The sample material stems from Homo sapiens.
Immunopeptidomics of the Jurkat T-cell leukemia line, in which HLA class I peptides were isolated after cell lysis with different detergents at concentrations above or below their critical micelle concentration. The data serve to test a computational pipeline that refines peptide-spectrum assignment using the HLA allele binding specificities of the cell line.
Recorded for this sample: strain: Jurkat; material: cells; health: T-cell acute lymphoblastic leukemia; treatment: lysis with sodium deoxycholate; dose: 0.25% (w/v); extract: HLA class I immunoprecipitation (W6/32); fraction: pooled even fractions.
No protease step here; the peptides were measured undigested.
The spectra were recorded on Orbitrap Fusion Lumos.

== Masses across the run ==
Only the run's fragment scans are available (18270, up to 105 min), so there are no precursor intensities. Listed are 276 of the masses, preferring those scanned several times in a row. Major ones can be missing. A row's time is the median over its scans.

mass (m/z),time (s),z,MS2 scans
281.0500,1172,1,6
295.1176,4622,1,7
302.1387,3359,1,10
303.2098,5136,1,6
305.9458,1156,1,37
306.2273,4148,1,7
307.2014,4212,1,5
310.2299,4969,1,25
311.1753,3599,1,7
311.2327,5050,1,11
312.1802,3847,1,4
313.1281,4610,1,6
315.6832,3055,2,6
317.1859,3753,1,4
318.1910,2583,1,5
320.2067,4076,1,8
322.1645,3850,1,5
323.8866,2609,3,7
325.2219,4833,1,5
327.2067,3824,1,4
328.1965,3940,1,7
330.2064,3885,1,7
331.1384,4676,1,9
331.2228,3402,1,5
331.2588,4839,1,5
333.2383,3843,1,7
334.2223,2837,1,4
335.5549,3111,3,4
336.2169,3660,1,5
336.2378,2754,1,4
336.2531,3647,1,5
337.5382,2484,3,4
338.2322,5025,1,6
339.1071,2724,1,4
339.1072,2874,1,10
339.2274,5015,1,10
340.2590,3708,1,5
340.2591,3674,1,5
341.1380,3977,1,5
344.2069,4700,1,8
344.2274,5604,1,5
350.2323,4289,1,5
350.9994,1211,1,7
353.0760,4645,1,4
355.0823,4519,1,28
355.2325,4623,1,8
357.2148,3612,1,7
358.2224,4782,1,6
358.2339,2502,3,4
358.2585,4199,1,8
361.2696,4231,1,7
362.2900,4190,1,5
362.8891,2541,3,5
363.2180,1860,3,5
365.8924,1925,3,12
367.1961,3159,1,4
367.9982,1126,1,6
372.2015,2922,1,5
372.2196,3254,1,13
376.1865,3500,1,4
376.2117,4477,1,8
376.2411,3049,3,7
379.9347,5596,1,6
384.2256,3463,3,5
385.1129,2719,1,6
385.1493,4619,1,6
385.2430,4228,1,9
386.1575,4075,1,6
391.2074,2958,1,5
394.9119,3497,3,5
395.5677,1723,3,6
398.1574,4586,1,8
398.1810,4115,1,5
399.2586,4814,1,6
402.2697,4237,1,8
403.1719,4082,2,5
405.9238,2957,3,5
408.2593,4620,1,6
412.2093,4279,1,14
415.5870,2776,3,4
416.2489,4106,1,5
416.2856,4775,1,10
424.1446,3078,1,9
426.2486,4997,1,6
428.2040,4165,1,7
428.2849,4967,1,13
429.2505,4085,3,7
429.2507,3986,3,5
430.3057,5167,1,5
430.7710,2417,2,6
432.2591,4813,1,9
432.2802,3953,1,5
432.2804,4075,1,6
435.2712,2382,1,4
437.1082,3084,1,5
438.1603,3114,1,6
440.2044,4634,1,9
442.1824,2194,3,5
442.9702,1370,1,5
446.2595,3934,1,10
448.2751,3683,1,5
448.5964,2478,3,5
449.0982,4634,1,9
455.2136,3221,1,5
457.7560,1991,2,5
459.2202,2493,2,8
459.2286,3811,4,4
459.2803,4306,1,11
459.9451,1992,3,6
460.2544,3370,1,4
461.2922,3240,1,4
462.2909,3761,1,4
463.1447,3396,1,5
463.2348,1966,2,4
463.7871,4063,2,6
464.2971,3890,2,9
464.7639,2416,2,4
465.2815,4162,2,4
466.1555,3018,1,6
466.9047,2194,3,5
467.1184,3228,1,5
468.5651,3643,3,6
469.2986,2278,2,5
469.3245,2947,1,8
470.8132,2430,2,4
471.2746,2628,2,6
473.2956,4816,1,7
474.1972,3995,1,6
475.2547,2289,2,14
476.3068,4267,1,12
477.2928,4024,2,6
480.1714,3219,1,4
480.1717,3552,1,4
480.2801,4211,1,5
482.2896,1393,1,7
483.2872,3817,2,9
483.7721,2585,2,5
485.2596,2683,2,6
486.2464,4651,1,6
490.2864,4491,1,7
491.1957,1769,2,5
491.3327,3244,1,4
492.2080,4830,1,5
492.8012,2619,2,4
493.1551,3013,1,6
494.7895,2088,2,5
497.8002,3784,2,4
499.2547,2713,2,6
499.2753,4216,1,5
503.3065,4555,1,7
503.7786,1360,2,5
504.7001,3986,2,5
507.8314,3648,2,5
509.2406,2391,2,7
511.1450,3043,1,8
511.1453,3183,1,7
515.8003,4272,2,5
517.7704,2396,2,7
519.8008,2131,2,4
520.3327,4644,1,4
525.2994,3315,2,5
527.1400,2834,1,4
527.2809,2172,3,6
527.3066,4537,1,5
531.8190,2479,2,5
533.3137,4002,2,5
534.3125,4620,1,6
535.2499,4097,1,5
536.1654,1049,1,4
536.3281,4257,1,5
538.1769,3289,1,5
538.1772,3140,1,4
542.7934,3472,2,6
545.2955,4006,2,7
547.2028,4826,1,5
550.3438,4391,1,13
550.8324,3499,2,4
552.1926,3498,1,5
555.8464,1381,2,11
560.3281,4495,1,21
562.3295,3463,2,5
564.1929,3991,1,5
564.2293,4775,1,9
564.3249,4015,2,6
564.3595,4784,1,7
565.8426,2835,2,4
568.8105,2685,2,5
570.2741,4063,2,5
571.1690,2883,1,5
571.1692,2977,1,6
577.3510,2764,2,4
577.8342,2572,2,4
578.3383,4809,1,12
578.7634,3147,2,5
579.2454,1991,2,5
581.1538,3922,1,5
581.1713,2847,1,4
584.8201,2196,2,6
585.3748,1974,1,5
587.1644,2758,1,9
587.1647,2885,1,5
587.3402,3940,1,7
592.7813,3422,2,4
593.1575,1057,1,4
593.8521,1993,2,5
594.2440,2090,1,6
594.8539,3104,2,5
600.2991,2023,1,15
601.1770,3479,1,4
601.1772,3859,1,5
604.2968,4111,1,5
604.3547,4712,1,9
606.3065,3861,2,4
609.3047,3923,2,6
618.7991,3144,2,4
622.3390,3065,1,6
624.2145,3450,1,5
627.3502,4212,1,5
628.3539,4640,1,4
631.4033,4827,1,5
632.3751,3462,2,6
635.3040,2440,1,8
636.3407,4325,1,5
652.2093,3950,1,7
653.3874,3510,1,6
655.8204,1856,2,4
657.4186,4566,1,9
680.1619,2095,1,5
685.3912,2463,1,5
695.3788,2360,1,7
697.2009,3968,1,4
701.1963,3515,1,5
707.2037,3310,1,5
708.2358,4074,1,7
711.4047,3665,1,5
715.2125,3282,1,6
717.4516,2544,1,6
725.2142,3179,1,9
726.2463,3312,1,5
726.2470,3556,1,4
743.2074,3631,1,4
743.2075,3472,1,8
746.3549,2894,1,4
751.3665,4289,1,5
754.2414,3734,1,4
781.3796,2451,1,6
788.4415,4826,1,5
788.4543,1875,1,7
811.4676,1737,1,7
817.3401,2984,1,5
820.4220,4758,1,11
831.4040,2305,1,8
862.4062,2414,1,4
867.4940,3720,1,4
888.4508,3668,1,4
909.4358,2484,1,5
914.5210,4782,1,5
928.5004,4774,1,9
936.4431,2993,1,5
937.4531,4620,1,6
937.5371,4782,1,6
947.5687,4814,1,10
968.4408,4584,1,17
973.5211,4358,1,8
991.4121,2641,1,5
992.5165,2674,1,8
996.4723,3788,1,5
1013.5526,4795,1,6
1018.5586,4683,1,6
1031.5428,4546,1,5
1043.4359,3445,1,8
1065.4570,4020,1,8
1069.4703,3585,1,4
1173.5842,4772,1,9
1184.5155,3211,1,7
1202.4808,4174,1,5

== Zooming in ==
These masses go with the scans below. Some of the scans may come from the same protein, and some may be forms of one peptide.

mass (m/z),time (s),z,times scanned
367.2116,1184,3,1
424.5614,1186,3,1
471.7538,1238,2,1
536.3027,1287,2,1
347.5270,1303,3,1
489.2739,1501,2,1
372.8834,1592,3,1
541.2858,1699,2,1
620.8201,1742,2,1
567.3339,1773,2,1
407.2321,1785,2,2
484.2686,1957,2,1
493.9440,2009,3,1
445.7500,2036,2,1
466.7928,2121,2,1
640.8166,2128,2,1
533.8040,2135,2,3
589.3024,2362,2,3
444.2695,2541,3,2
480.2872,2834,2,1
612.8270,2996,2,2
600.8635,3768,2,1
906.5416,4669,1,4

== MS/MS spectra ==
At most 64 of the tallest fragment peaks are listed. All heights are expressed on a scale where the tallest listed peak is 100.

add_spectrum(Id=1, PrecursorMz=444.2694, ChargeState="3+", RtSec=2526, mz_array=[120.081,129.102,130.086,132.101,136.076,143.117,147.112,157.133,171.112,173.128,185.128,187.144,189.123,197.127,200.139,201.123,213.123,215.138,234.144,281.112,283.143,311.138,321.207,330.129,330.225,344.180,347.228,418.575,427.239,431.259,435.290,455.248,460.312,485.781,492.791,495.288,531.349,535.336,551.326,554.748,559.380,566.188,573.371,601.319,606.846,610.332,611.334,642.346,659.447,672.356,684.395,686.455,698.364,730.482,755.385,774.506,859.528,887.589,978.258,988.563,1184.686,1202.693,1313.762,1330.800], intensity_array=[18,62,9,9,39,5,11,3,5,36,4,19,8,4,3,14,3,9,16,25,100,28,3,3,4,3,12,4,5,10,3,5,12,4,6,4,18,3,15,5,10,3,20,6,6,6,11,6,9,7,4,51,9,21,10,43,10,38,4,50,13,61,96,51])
Proposed peptides: {"KTIEEAKAIISK": "very strong"}
Source protein: Cilia- and flagella-associated protein 298 (CFAP298, P57076)
Matched peaks: y1-H2O at 129.102 | y1-NH3 at 130.086 | y1 at 147.112 | b2-NH3 at 213.123 | y2 at 234.144 | internal EEA at 330.129 | y6²⁺ at 330.225 | internal TIE at 344.180 | y3 at 347.228 | b8-H2O²⁺ at 427.239 | b4-NH3 at 455.248 | y4 at 460.312 | y9-H2O²⁺ at 485.781 | b9²⁺ at 492.791 | y5 at 531.349 | y10²⁺ at 551.326 | b5 at 601.319 | y6 at 659.447 | b6 at 672.356 | y7 at 730.482 | y8 at 859.528 | y9 at 988.563 | b11 at 1184.686 | y11 at 1202.693

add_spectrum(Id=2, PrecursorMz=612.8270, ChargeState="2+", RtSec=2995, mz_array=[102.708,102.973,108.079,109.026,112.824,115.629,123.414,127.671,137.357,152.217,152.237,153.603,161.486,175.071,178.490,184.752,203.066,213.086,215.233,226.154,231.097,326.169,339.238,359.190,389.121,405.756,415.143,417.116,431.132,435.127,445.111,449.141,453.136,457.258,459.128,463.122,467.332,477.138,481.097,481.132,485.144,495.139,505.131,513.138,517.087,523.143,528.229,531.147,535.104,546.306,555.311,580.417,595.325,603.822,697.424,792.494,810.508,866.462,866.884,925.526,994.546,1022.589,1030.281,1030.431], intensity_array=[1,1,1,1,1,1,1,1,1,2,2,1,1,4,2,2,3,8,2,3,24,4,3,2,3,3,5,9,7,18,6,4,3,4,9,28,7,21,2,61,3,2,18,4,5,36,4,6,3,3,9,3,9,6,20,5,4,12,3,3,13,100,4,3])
Proposed peptides: {"DSPDLPKLKPD": "very strong"}
Source protein: Albumin (ALB, P02769, Bos taurus), a common contaminant
Matched peaks: a2 at 175.071 | b2 at 203.066 | y2-H2O at 213.086 | internal PK at 226.154 | y2 at 231.097 | internal PDL at 326.169 | internal LPK at 339.238 | y3 at 359.190 | y7²⁺ at 405.756 | b4 at 415.143 | internal PKLK at 467.332 | b5 at 528.229 | b10²⁺ at 546.306 | y10²⁺ at 555.311 | p-H2O²⁺ at 603.822 | y6 at 697.424 | y7-H2O at 792.494 | y7 at 810.508 | b8 at 866.462 | y8 at 925.526 | b9 at 994.546 | y9 at 1022.589

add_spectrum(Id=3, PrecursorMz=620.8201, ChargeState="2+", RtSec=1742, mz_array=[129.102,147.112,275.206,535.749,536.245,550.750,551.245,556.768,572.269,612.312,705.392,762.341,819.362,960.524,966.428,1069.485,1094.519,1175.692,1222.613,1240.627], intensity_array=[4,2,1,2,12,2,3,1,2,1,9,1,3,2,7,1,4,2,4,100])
Proposed peptides: {"RTYDPEGFKK": "very strong"}
Source protein: Diphosphoinositol polyphosphate phosphohydrolase 3-alpha (NUDT10, Q8NFP7) (or a close relative)
Matched peaks: y1-H2O at 129.102 | y1 at 147.112 | y2 at 275.206 | b4 at 536.245 | y6 at 705.392 | b6 at 762.341 | b7 at 819.362 | b8 at 966.428 | b9 at 1094.519 | p at 1240.627

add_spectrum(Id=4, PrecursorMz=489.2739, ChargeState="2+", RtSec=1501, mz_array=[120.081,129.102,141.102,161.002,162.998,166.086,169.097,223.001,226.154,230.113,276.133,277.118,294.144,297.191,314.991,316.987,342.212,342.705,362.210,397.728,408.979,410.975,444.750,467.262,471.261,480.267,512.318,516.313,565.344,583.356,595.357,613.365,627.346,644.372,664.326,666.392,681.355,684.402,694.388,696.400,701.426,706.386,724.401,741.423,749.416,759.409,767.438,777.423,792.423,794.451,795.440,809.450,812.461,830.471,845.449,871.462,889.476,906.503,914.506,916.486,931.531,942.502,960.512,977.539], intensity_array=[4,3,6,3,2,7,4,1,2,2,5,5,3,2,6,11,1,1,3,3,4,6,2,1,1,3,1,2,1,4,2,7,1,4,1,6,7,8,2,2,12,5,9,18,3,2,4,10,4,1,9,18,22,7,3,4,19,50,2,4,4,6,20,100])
Proposed peptides: {"APKKSATQF": "very strong"}
Source protein: NAD(P)H-hydrate epimerase (NAXE, Q8NCW5)
Matched peaks: imm. F at 120.081 | a2 at 141.102 | y1 at 166.086 | b2 at 169.097 | internal PK at 226.154 | internal TQ at 230.113 | y2-H2O at 276.133 | y2-NH3 at 277.118 | y2 at 294.144 | b3 at 297.191 | b7²⁺ at 342.705 | b8-H2O²⁺ at 397.728 | y8-H2O²⁺ at 444.750 | p-H2O²⁺ at 480.267 | b5 at 512.318 | b6-H2O at 565.344 | b6 at 583.356 | internal PKKSAT at 613.365 | y6-NH3 at 664.326 | b7-H2O at 666.392 | y6 at 681.355 | b7 at 684.402 | y7-NH3 at 792.423 | b8-H2O at 794.451 | b8-NH3 at 795.440 | y7 at 809.450 | b8 at 812.461 | y8-NH3 at 889.476 | y8 at 906.503 | p at 977.539

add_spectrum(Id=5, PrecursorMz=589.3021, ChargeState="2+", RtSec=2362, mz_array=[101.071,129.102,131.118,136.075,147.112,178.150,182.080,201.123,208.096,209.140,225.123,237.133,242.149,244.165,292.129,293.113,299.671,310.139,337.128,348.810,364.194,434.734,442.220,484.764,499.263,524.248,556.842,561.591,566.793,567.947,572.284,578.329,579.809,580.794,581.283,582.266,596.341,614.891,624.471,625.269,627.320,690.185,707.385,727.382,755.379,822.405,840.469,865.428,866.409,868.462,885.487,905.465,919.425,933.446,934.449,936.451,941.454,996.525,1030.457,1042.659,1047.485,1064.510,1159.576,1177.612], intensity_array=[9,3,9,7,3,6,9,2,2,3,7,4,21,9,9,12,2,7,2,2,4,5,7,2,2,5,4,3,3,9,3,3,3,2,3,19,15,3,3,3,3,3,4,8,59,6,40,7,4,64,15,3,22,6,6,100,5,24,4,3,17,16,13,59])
Proposed peptides: {"IQNDRQLQY": "very strong"}
Source protein: Tuftelin-interacting protein 11 (TFIP11, Q9UBB9)
Matched peaks: imm. Q at 101.071 | imm. Y at 136.075 | y1 at 182.080 | b2-NH3 at 225.123 | b2 at 242.149 | y2-H2O at 292.129 | y2-NH3 at 293.113 | y2 at 310.139 | b7²⁺ at 434.734 | y8-NH3²⁺ at 524.248 | b5 at 627.320 | y5 at 707.385 | a6 at 727.382 | b6 at 755.379 | y6 at 822.405 | a7 at 840.469 | b7 at 868.462 | y7-NH3 at 919.425 | y7 at 936.451 | b8 at 996.525 | y8-NH3 at 1047.485 | y8 at 1064.510

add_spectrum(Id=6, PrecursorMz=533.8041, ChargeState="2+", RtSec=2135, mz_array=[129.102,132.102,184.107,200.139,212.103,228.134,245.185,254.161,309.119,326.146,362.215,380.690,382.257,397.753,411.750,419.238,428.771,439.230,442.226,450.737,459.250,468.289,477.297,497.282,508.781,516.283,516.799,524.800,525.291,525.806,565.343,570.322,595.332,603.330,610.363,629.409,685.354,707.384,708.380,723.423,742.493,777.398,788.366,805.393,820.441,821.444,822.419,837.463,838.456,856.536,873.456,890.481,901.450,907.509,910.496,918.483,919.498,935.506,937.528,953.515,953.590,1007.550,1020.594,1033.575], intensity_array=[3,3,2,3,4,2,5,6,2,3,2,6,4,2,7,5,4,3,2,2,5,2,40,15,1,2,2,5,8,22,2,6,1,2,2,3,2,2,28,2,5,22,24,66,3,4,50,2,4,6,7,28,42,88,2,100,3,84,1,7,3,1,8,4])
Proposed peptides: {"RPKDPNNLL": "very strong"}
Source protein: 26S proteasome non-ATPase regulatory subunit 12 (PSMD12, O00232)
Matched peaks: y1 at 132.102 | internal NL-CO at 200.139 | internal NL at 228.134 | y2 at 245.185 | b2 at 254.161 | b3 at 382.257 | b8-H2O²⁺ at 459.250 | b4 at 497.282 | p-H2O²⁺ at 524.800 | p-NH3²⁺ at 525.291 | y5 at 570.322 | y6 at 685.354 | b6 at 708.380 | b7-NH3 at 805.393 | b7 at 822.419 | a8 at 907.509 | y8 at 910.496 | b8-NH3 at 918.483 | b8 at 935.506
Further peaks fit a co-eluting peptide: NPNLRKNVL (2+, m/z 534.32): b2 at 212.103 | b3 at 326.146 | b4 at 439.230 | b5 at 595.332 | y5 at 629.409 | b6 at 723.423 | y6 at 742.493 | b7 at 837.463 | y7 at 856.536 | y8 at 953.590

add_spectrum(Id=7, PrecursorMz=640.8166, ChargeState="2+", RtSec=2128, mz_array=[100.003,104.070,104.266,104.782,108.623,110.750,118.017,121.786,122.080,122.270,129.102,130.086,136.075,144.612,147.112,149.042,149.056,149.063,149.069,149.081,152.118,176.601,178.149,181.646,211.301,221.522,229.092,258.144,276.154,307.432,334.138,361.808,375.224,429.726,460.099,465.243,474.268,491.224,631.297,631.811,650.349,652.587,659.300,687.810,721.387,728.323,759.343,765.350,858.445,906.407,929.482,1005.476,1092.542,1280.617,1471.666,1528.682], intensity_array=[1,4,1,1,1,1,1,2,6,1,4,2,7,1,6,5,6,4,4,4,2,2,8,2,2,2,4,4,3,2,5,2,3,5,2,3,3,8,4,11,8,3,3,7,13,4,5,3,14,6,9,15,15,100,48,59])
Proposed peptides: {"STYAHAGAFVEK": "very strong"}
Source protein: Solute carrier family 12 member 7 (SLC12A7, Q9Y666)
Matched peaks: y1-H2O at 129.102 | y1-NH3 at 130.086 | imm. Y at 136.075 | y1 at 147.112 | y2-H2O at 258.144 | y2 at 276.154 | b3-H2O at 334.138 | y3 at 375.224 | y8²⁺ at 429.726 | y9²⁺ at 465.243 | p-H2O²⁺ at 631.811 | y6 at 650.349 | y7 at 721.387 | b8 at 759.343 | y8 at 858.445 | b9 at 906.407 | y9 at 929.482 | b10 at 1005.476 | y10 at 1092.542 | p at 1280.617

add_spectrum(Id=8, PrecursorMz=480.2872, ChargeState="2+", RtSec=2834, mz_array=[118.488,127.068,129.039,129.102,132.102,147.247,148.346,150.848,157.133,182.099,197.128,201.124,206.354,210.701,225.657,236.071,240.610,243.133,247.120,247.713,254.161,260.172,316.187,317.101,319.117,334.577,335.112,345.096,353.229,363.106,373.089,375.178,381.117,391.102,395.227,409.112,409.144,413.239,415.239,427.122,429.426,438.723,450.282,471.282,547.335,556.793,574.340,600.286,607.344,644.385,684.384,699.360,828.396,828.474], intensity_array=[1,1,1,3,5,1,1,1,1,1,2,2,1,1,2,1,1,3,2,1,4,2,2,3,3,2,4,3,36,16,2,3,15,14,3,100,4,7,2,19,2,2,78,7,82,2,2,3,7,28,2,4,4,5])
Proposed peptides: {"RPVPPPPSL": "very strong"}
Source protein: Uracil-DNA glycosylase (UNG, P13051)
Matched peaks: y1 at 132.102 | internal PV at 197.128 | y2-H2O at 201.124 | b2 at 254.161 | y3 at 316.187 | b3 at 353.229 | y4-H2O at 395.227 | y4 at 413.239 | b4 at 450.282 | p-H2O²⁺ at 471.282 | b5 at 547.335 | y6 at 607.344 | b6 at 644.385 | b8 at 828.474

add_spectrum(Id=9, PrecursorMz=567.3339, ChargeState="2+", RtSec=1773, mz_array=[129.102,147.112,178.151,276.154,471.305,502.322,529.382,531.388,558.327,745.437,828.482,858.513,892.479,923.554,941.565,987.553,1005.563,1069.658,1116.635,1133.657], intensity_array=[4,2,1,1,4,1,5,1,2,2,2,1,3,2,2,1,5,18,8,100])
Proposed peptides: {"KIM(ox)KDILEK": "strong"}
Source protein: Heat shock protein HSP 90-alpha (HSP90AA1, P07900)
Matched peaks: y1-H2O at 129.102 | y1 at 147.112 | y2 at 276.154 | y4 at 502.322 | p-H2O²⁺ at 558.327 | y7-CH4SO at 828.482 | b7 at 858.513 | y7 at 892.479 | b8-CH4SO at 923.554 | y8-CH4SO at 941.565 | b8 at 987.553 | y8 at 1005.563 | p at 1133.657

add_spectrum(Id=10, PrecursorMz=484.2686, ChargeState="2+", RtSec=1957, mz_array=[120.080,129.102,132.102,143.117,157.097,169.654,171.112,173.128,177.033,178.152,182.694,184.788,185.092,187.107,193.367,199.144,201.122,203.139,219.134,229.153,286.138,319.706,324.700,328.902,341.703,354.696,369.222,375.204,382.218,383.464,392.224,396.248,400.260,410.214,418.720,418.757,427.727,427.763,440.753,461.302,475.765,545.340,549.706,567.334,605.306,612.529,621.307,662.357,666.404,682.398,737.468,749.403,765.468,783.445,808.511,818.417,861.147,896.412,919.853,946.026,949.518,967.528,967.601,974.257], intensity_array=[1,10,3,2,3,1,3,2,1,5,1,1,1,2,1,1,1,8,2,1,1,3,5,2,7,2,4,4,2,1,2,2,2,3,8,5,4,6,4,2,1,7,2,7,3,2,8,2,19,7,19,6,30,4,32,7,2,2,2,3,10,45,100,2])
Proposed peptides: {"SPTHGLRSL": "very strong"}
Source protein: Protein fuzzy homolog (FUZ, Q9BT04)
Matched peaks: y1 at 132.102 | a2 at 157.097 | b2 at 185.092 | y2-H2O at 201.122 | y2 at 219.134 | b3 at 286.138 | y6²⁺ at 341.703 | b7²⁺ at 375.204 | y7²⁺ at 392.224 | b8²⁺ at 418.720 | y8²⁺ at 440.753 | y5 at 545.340 | y6 at 682.398 | b7 at 749.403 | y7 at 783.445 | b8-H2O at 818.417 | p at 967.528

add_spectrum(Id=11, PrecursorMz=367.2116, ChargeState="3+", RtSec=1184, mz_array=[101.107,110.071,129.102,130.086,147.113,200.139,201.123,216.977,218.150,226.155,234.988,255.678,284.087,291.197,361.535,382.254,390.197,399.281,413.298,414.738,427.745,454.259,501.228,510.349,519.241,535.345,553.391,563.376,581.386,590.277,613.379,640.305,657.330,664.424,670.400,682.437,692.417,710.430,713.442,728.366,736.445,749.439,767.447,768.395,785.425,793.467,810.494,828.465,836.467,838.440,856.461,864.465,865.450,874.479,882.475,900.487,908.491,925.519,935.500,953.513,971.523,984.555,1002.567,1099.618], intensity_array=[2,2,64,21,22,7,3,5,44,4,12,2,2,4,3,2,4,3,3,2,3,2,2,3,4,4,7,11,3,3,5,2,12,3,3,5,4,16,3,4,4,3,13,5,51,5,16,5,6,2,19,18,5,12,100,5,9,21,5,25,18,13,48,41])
Proposed peptides: {"PKRKAEGDAK": "very strong"}
Source protein: Non-histone chromosomal protein HMG-17 (HMGN2, P05204)
Matched peaks: imm. K at 101.107 | y1-H2O at 129.102 | y1-NH3 at 130.086 | y1 at 147.113 | y2-H2O at 200.139 | y2-NH3 at 201.123 | y2 at 218.150 | b2 at 226.155 | b4²⁺ at 255.678 | b5²⁺ at 291.197 | p-NH3³⁺ at 361.535 | b3 at 382.254 | y4 at 390.197 | internal KRK at 413.298 | y5-H2O at 501.228 | b4 at 510.349 | y5 at 519.241 | a5 at 553.391 | b5-H2O at 563.376 | b5 at 581.386 | y6 at 590.277 | a6 at 682.437 | b6-H2O at 692.417 | b6 at 710.430 | b7-H2O at 749.439 | b7 at 767.447 | y8-H2O at 856.461 | b8-H2O at 864.465 | b8-NH3 at 865.450 | y8 at 874.479 | b8 at 882.475 | a9 at 925.519 | b9-H2O at 935.500 | b9 at 953.513 | y9-H2O at 984.555 | y9 at 1002.567 | p at 1099.618

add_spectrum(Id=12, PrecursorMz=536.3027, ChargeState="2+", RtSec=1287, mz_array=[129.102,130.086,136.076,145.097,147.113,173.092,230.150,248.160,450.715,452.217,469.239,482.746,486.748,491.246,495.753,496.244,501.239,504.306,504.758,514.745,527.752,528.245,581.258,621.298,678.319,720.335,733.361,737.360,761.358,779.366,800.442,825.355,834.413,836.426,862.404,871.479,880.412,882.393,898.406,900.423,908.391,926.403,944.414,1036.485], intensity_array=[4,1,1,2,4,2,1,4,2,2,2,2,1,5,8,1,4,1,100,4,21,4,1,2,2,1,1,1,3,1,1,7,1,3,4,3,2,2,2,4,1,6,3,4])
Proposed peptides: {"TVAHKIM(ox)QK": "strong"}
Source protein: Splicing factor 45 (RBM17, Q96I25)
Matched peaks: y1-H2O at 129.102 | y1-NH3 at 130.086 | y1 at 147.113 | p-CH4SO²⁺ at 504.306 | y6 at 800.442 | y7 at 871.479
Further peaks fit a co-eluting peptide: ATYREGM(ox)TK (2+, m/z 536.76): b2 at 173.092 | y2 at 248.160 | y4 at 452.217 | y5 at 581.258 | b5 at 621.298 | b6 at 678.319 | y6 at 737.360 | b7 at 825.355 | y7 at 900.423 | b8 at 926.403

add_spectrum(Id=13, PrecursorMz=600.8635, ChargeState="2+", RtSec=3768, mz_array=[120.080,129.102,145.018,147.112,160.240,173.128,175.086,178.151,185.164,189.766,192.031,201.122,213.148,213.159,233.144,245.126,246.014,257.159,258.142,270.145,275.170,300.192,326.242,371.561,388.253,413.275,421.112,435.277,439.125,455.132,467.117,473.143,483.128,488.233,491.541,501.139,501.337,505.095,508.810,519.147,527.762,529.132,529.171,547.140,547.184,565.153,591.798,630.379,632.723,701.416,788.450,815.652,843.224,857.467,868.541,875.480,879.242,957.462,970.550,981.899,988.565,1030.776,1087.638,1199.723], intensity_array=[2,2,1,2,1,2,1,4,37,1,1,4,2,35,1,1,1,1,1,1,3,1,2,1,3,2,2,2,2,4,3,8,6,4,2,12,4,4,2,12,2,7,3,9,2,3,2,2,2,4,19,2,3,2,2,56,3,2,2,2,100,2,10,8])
Proposed peptides: {"IVISSAELLQK": "very strong"}
Source protein: RAS guanyl-releasing protein 1 (RASGRP1, O95267)
Matched peaks: y1-H2O at 129.102 | y1 at 147.112 | internal IS-CO at 173.128 | a2 at 185.164 | internal IS at 201.122 | b2 at 213.159 | y2-H2O at 257.159 | y2-NH3 at 258.142 | y2 at 275.170 | internal VIS at 300.192 | b3 at 326.242 | y3 at 388.253 | b4 at 413.275 | y4 at 501.337 | y5 at 630.379 | y6 at 701.416 | y7 at 788.450 | y8-H2O at 857.467 | y8 at 875.480 | y9-H2O at 970.550 | y9 at 988.565 | y10 at 1087.638

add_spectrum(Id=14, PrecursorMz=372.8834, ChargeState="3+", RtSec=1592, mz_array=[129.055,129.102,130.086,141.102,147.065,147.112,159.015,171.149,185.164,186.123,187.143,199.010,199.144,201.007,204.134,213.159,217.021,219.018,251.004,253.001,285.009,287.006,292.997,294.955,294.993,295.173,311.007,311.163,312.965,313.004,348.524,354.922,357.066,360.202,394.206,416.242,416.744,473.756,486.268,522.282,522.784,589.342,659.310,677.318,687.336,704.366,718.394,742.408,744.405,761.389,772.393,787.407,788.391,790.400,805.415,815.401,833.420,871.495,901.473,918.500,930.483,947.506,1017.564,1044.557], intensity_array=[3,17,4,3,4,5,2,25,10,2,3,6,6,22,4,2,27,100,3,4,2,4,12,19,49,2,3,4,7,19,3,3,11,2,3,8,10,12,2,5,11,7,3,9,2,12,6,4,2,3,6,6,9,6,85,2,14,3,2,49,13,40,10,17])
Proposed peptides: {"VVITDRQTGK": "very strong"}
Source protein: RNA-binding protein 38 (RBM38, Q9H0Z9) (or a close relative)
Matched peaks: y1-H2O at 129.102 | y1-NH3 at 130.086 | y1 at 147.112 | a2 at 171.149 | y2-H2O at 186.123 | b2 at 199.144 | y2 at 204.134 | y5²⁺ at 295.173 | y7-H2O²⁺ at 394.206 | internal ITDR at 486.268 | y5 at 589.342 | y6-NH3 at 687.336 | y6 at 704.366 | y7-H2O at 787.407 | y7-NH3 at 788.391 | y7 at 805.415 | y8-NH3 at 901.473 | y8 at 918.500 | y9 at 1017.564

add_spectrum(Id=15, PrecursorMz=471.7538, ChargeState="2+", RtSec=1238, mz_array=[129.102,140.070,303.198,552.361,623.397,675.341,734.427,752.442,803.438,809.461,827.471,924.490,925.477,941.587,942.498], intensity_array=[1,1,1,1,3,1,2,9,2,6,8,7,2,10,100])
Proposed peptides: {"(ac)-PKRKAEGD": "very strong"}
Source protein: Non-histone chromosomal protein HMG-17 (HMGN2, P05204)
Matched peaks: b1 at 140.070 | b5-H2O²⁺ at 303.198 | b4 at 552.361 | b5 at 623.397 | y6 at 675.341 | b6-H2O at 734.427 | b6 at 752.442 | y7 at 803.438 | b7 at 809.461 | p at 942.498

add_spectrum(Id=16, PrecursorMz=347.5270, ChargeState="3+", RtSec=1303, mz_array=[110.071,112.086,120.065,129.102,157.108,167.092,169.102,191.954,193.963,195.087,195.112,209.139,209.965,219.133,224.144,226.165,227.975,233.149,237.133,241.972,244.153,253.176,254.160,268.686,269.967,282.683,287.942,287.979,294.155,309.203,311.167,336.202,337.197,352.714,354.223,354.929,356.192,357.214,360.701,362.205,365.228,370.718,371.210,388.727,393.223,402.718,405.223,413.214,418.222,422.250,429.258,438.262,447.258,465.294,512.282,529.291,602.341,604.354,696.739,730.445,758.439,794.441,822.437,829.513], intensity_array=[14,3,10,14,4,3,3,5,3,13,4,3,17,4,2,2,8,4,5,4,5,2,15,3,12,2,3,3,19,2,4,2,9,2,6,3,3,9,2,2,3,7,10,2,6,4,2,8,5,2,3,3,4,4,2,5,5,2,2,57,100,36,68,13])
Proposed peptides: {"RPM(ox)KVGHVT": "very strong"}
Source protein: RNA-binding protein 39 (RBM39, Q14498)
Matched peaks: imm. H at 110.071 | imm. R-NH3 at 112.086 | y1 at 120.065 | y2 at 219.133 | a2 at 226.165 | b2-NH3 at 237.133 | b2 at 254.160 | internal VGH at 294.155 | b3-CH4SO at 337.197 | y3 at 356.192 | internal VGHV at 393.223 | b7-H2O²⁺ at 402.718 | y4 at 413.214 | internal KVGH at 422.250 | b4-CH4SO at 465.294 | y5 at 512.282 | b4 at 529.291 | b7-CH4SO at 758.439 | a7 at 794.441 | b7 at 822.437

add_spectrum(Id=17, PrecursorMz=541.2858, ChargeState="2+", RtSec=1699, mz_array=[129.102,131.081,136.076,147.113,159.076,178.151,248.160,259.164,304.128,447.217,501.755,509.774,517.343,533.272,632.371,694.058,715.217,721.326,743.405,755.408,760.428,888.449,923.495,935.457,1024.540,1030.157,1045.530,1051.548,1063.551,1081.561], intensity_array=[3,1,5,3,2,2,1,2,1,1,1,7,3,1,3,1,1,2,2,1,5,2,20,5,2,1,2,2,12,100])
Proposed peptides: {"GTYQDRLTK": "very strong"}
Source protein: Mediator of RNA polymerase II transcription subunit 30 (MED30, Q96HR3)
Matched peaks: y1-H2O at 129.102 | a2 at 131.081 | imm. Y at 136.076 | y1 at 147.113 | b2 at 159.076 | y2 at 248.160 | b3-H2O at 304.128 | y4 at 517.343 | y5 at 632.371 | b6 at 721.326 | y6-NH3 at 743.405 | y6 at 760.428 | y7 at 923.495 | b8 at 935.457 | y8 at 1024.540 | p at 1081.561

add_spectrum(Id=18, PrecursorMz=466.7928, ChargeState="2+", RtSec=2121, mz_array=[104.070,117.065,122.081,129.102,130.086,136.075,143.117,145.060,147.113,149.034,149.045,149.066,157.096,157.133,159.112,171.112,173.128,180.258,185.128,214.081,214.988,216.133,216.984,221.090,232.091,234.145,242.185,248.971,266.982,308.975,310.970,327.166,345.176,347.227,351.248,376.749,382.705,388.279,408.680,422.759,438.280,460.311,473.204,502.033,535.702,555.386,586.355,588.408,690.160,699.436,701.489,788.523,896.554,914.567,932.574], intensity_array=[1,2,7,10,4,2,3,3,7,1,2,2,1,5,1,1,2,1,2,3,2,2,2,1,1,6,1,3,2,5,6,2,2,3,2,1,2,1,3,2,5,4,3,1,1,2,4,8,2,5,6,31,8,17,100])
Proposed peptides: {"GSSLKILSK": "very strong"}
Source protein: C-X-C chemokine receptor type 4 (CXCR4, P61073)
Matched peaks: a2 at 117.065 | y1-H2O at 129.102 | y1-NH3 at 130.086 | b2 at 145.060 | y1 at 147.113 | b3-H2O at 214.081 | y2-H2O at 216.133 | b3 at 232.091 | y2 at 234.145 | b4-H2O at 327.166 | b4 at 345.176 | y3 at 347.227 | y6²⁺ at 351.248 | y8²⁺ at 438.280 | y4 at 460.311 | b6 at 586.355 | y5 at 588.408 | b7 at 699.436 | y6 at 701.489 | y7 at 788.523 | p at 932.574

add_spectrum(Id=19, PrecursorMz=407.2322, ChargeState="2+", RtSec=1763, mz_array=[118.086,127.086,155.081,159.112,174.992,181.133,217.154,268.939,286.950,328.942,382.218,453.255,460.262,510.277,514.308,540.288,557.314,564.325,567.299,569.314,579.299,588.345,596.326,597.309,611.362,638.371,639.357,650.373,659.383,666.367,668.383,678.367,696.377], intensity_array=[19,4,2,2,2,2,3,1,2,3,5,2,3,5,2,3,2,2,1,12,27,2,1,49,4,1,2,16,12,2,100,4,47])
Proposed peptides: {"GPARAGSVV": "very strong"}
Source protein: Mediator of RNA polymerase II transcription subunit 25 (MED25, Q71SY5)
Matched peaks: y1 at 118.086 | a2 at 127.086 | b2 at 155.081 | y2 at 217.154 | b4 at 382.218 | b5 at 453.255 | b6 at 510.277 | internal PARAGS at 540.288 | a7 at 569.314 | b7-H2O at 579.299 | y6 at 588.345 | b7 at 597.309 | y7 at 659.383 | a8 at 668.383 | b8-H2O at 678.367 | b8 at 696.377

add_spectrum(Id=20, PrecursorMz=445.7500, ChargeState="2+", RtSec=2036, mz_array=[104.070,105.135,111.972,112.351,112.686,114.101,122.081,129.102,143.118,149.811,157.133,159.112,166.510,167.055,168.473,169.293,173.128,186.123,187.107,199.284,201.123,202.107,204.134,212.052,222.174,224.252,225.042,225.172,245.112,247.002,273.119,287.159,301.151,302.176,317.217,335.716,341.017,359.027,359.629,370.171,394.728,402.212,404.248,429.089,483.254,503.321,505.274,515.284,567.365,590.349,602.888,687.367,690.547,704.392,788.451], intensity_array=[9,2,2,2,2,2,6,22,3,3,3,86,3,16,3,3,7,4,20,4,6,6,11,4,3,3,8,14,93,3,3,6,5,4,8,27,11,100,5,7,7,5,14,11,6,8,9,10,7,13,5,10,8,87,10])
Proposed peptides: {"SVNSVSLGK": "very strong"}
Source protein: Cytosolic carboxypeptidase 1 (AGTPBP1, Q9UPW5)
Matched peaks: y1-H2O at 129.102 | a2 at 159.112 | y2-H2O at 186.123 | b2 at 187.107 | y2 at 204.134 | b3 at 301.151 | y3 at 317.217 | b4-H2O at 370.171 | y4 at 404.248 | y5 at 503.321 | y6 at 590.349 | b7 at 687.367 | y7 at 704.392

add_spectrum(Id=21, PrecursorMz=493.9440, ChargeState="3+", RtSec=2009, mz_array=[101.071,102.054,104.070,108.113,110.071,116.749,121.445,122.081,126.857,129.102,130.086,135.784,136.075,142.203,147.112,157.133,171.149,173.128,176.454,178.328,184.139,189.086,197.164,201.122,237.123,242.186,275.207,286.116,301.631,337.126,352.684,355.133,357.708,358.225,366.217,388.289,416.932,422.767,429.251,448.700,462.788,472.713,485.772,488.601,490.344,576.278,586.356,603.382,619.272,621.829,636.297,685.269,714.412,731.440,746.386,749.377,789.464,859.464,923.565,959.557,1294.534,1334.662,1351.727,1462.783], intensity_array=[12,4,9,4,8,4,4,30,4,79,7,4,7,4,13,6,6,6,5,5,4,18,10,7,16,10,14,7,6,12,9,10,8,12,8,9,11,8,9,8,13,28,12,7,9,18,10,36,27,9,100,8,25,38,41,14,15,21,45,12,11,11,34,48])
Proposed peptides: {"KTYQDIQNTIKK": "very strong"}
Source protein: DNA-directed RNA polymerase II subunit RPB1 (POLR2A, P24928)
Matched peaks: imm. Q at 101.071 | y1-H2O at 129.102 | y1-NH3 at 130.086 | imm. Y at 136.075 | y1 at 147.112 | y2 at 275.207 | y6-NH3²⁺ at 357.708 | y3 at 388.289 | y7²⁺ at 422.767 | y5-NH3 at 586.356 | y5 at 603.382 | b5-NH3 at 619.272 | b5 at 636.297 | y6-NH3 at 714.412 | y6 at 731.440 | b6 at 749.377 | y8 at 959.557 | y11 at 1351.727

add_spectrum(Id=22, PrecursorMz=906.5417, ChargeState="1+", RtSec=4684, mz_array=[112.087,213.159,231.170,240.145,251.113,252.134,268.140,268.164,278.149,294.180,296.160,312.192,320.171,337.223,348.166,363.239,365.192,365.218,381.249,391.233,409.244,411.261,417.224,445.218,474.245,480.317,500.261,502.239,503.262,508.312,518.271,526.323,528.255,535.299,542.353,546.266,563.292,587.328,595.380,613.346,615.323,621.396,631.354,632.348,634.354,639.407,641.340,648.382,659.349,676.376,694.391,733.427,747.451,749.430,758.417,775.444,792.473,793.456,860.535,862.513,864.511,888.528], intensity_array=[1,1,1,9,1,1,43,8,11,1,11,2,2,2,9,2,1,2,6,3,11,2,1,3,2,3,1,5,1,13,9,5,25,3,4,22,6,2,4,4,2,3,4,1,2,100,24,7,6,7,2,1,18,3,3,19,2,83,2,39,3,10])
Proposed peptides: {"(pyro)-QRPPTIVL": "very strong"}
Source protein: E3 ubiquitin-protein ligase RLIM (RLIM, Q9NVW2)
Matched peaks: imm. R-NH3 at 112.087 | y2-H2O at 213.159 | y2 at 231.170 | a2 at 240.145 | b2 at 268.140 | internal PPT-H2O at 278.149 | internal PTI-H2O at 294.180 | internal PPT at 296.160 | internal PTI at 312.192 | b3 at 365.192 | internal PPTI at 409.244 | internal PTIV at 411.261 | b4-NH3 at 445.218 | internal PPTIV at 508.312 | a5 at 535.299 | y5 at 542.353 | b5-NH3 at 546.266 | b5 at 563.292 | y6-H2O at 621.396 | y6 at 639.407 | a6 at 648.382 | b6-NH3 at 659.349 | b6 at 676.376 | a7 at 747.451 | b7-NH3 at 758.417 | b7 at 775.444 | p-H2O at 888.528

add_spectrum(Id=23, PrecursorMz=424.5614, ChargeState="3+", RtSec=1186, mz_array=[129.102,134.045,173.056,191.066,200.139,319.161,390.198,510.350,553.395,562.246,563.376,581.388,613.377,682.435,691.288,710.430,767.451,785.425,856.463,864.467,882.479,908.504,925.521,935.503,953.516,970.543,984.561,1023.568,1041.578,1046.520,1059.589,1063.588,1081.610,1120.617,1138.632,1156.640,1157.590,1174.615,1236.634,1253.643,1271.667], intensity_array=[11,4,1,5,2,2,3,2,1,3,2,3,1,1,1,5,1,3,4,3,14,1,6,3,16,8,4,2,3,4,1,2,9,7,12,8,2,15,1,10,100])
Against scan 11, this peptide measures about 172.05 Da heavier. The peaks in common include scan 11's b4, b5, b6, b7, b8 and b9. Shifted by that mass: that scan's y1 to 319.161 (y3 here), y2 to 390.198 (y4 here), y4 to 562.246 (y6 here), y5 to 691.288 (y7 here), y8 to 1046.520 (y10 here).
Proposed peptides: {"PKRKAEGDAKGD": "very strong"}
Source protein: Non-histone chromosomal protein HMG-17 (HMGN2, P05204)
Matched peaks: y1 at 134.045 | y2-H2O at 173.056 | y2 at 191.066 | internal KA at 200.139 | y3 at 319.161 | y4 at 390.198 | b4 at 510.350 | a5 at 553.395 | y6 at 562.246 | b5-H2O at 563.376 | b5 at 581.388 | a6 at 682.435 | y7 at 691.288 | b6 at 710.430 | b7 at 767.451 | b8-H2O at 864.467 | b8 at 882.479 | a9 at 925.521 | b9-H2O at 935.503 | b9 at 953.516 | y10 at 1046.520 | b10 at 1081.610 | b11-H2O at 1120.617 | b11 at 1138.632 | y11-NH3 at 1157.590 | y11 at 1174.615 | p at 1271.667

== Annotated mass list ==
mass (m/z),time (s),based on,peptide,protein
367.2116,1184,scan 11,PKRKAEGDAK,HMGN2
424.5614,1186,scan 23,PKRKAEGDAKGD,HMGN2
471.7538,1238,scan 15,(ac)-PKRKAEGD,HMGN2
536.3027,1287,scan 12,TVAHKIM(ox)QK,RBM17
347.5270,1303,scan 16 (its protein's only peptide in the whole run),RPM(ox)KVGHVT,RBM39 (rests on one peptide)
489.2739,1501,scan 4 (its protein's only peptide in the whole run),APKKSATQF,NAXE (rests on one peptide)
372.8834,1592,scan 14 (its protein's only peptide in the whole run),VVITDRQTGK,RBM38 (or a close relative) (rests on one peptide)
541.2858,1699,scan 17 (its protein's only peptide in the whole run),GTYQDRLTK,MED30 (rests on one peptide)
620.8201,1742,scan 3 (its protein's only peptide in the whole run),RTYDPEGFKK,NUDT10 (or a close relative) (rests on one peptide)
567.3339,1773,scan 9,KIM(ox)KDILEK,HSP90AA1
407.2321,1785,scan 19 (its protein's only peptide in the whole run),GPARAGSVV,MED25 (rests on one peptide)
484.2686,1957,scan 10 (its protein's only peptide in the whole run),SPTHGLRSL,FUZ (rests on one peptide)
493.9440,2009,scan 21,KTYQDIQNTIKK,POLR2A
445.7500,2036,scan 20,SVNSVSLGK,AGTPBP1
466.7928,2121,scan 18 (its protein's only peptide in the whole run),GSSLKILSK,CXCR4 (rests on one peptide)
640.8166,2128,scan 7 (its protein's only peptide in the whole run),STYAHAGAFVEK,SLC12A7 (rests on one peptide)
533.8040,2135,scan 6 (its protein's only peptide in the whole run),RPKDPNNLL,PSMD12 (rests on one peptide)
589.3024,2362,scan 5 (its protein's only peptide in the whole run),IQNDRQLQY,TFIP11 (rests on one peptide)
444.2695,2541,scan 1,KTIEEAKAIISK,CFAP298
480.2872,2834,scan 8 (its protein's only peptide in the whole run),RPVPPPPSL,UNG (rests on one peptide)
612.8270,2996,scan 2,DSPDLPKLKPD,"ALB of Bos taurus, a contaminant"
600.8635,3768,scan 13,IVISSAELLQK,RASGRP1
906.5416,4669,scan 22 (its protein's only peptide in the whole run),(pyro)-QRPPTIVL,RLIM (rests on one peptide)

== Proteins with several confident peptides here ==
- Scans 11, 15 and 23: 3 peptides of Non-histone chromosomal protein HMG-17 (HMGN2, P05204). These scans cover residues 2-13 of its 90 residues.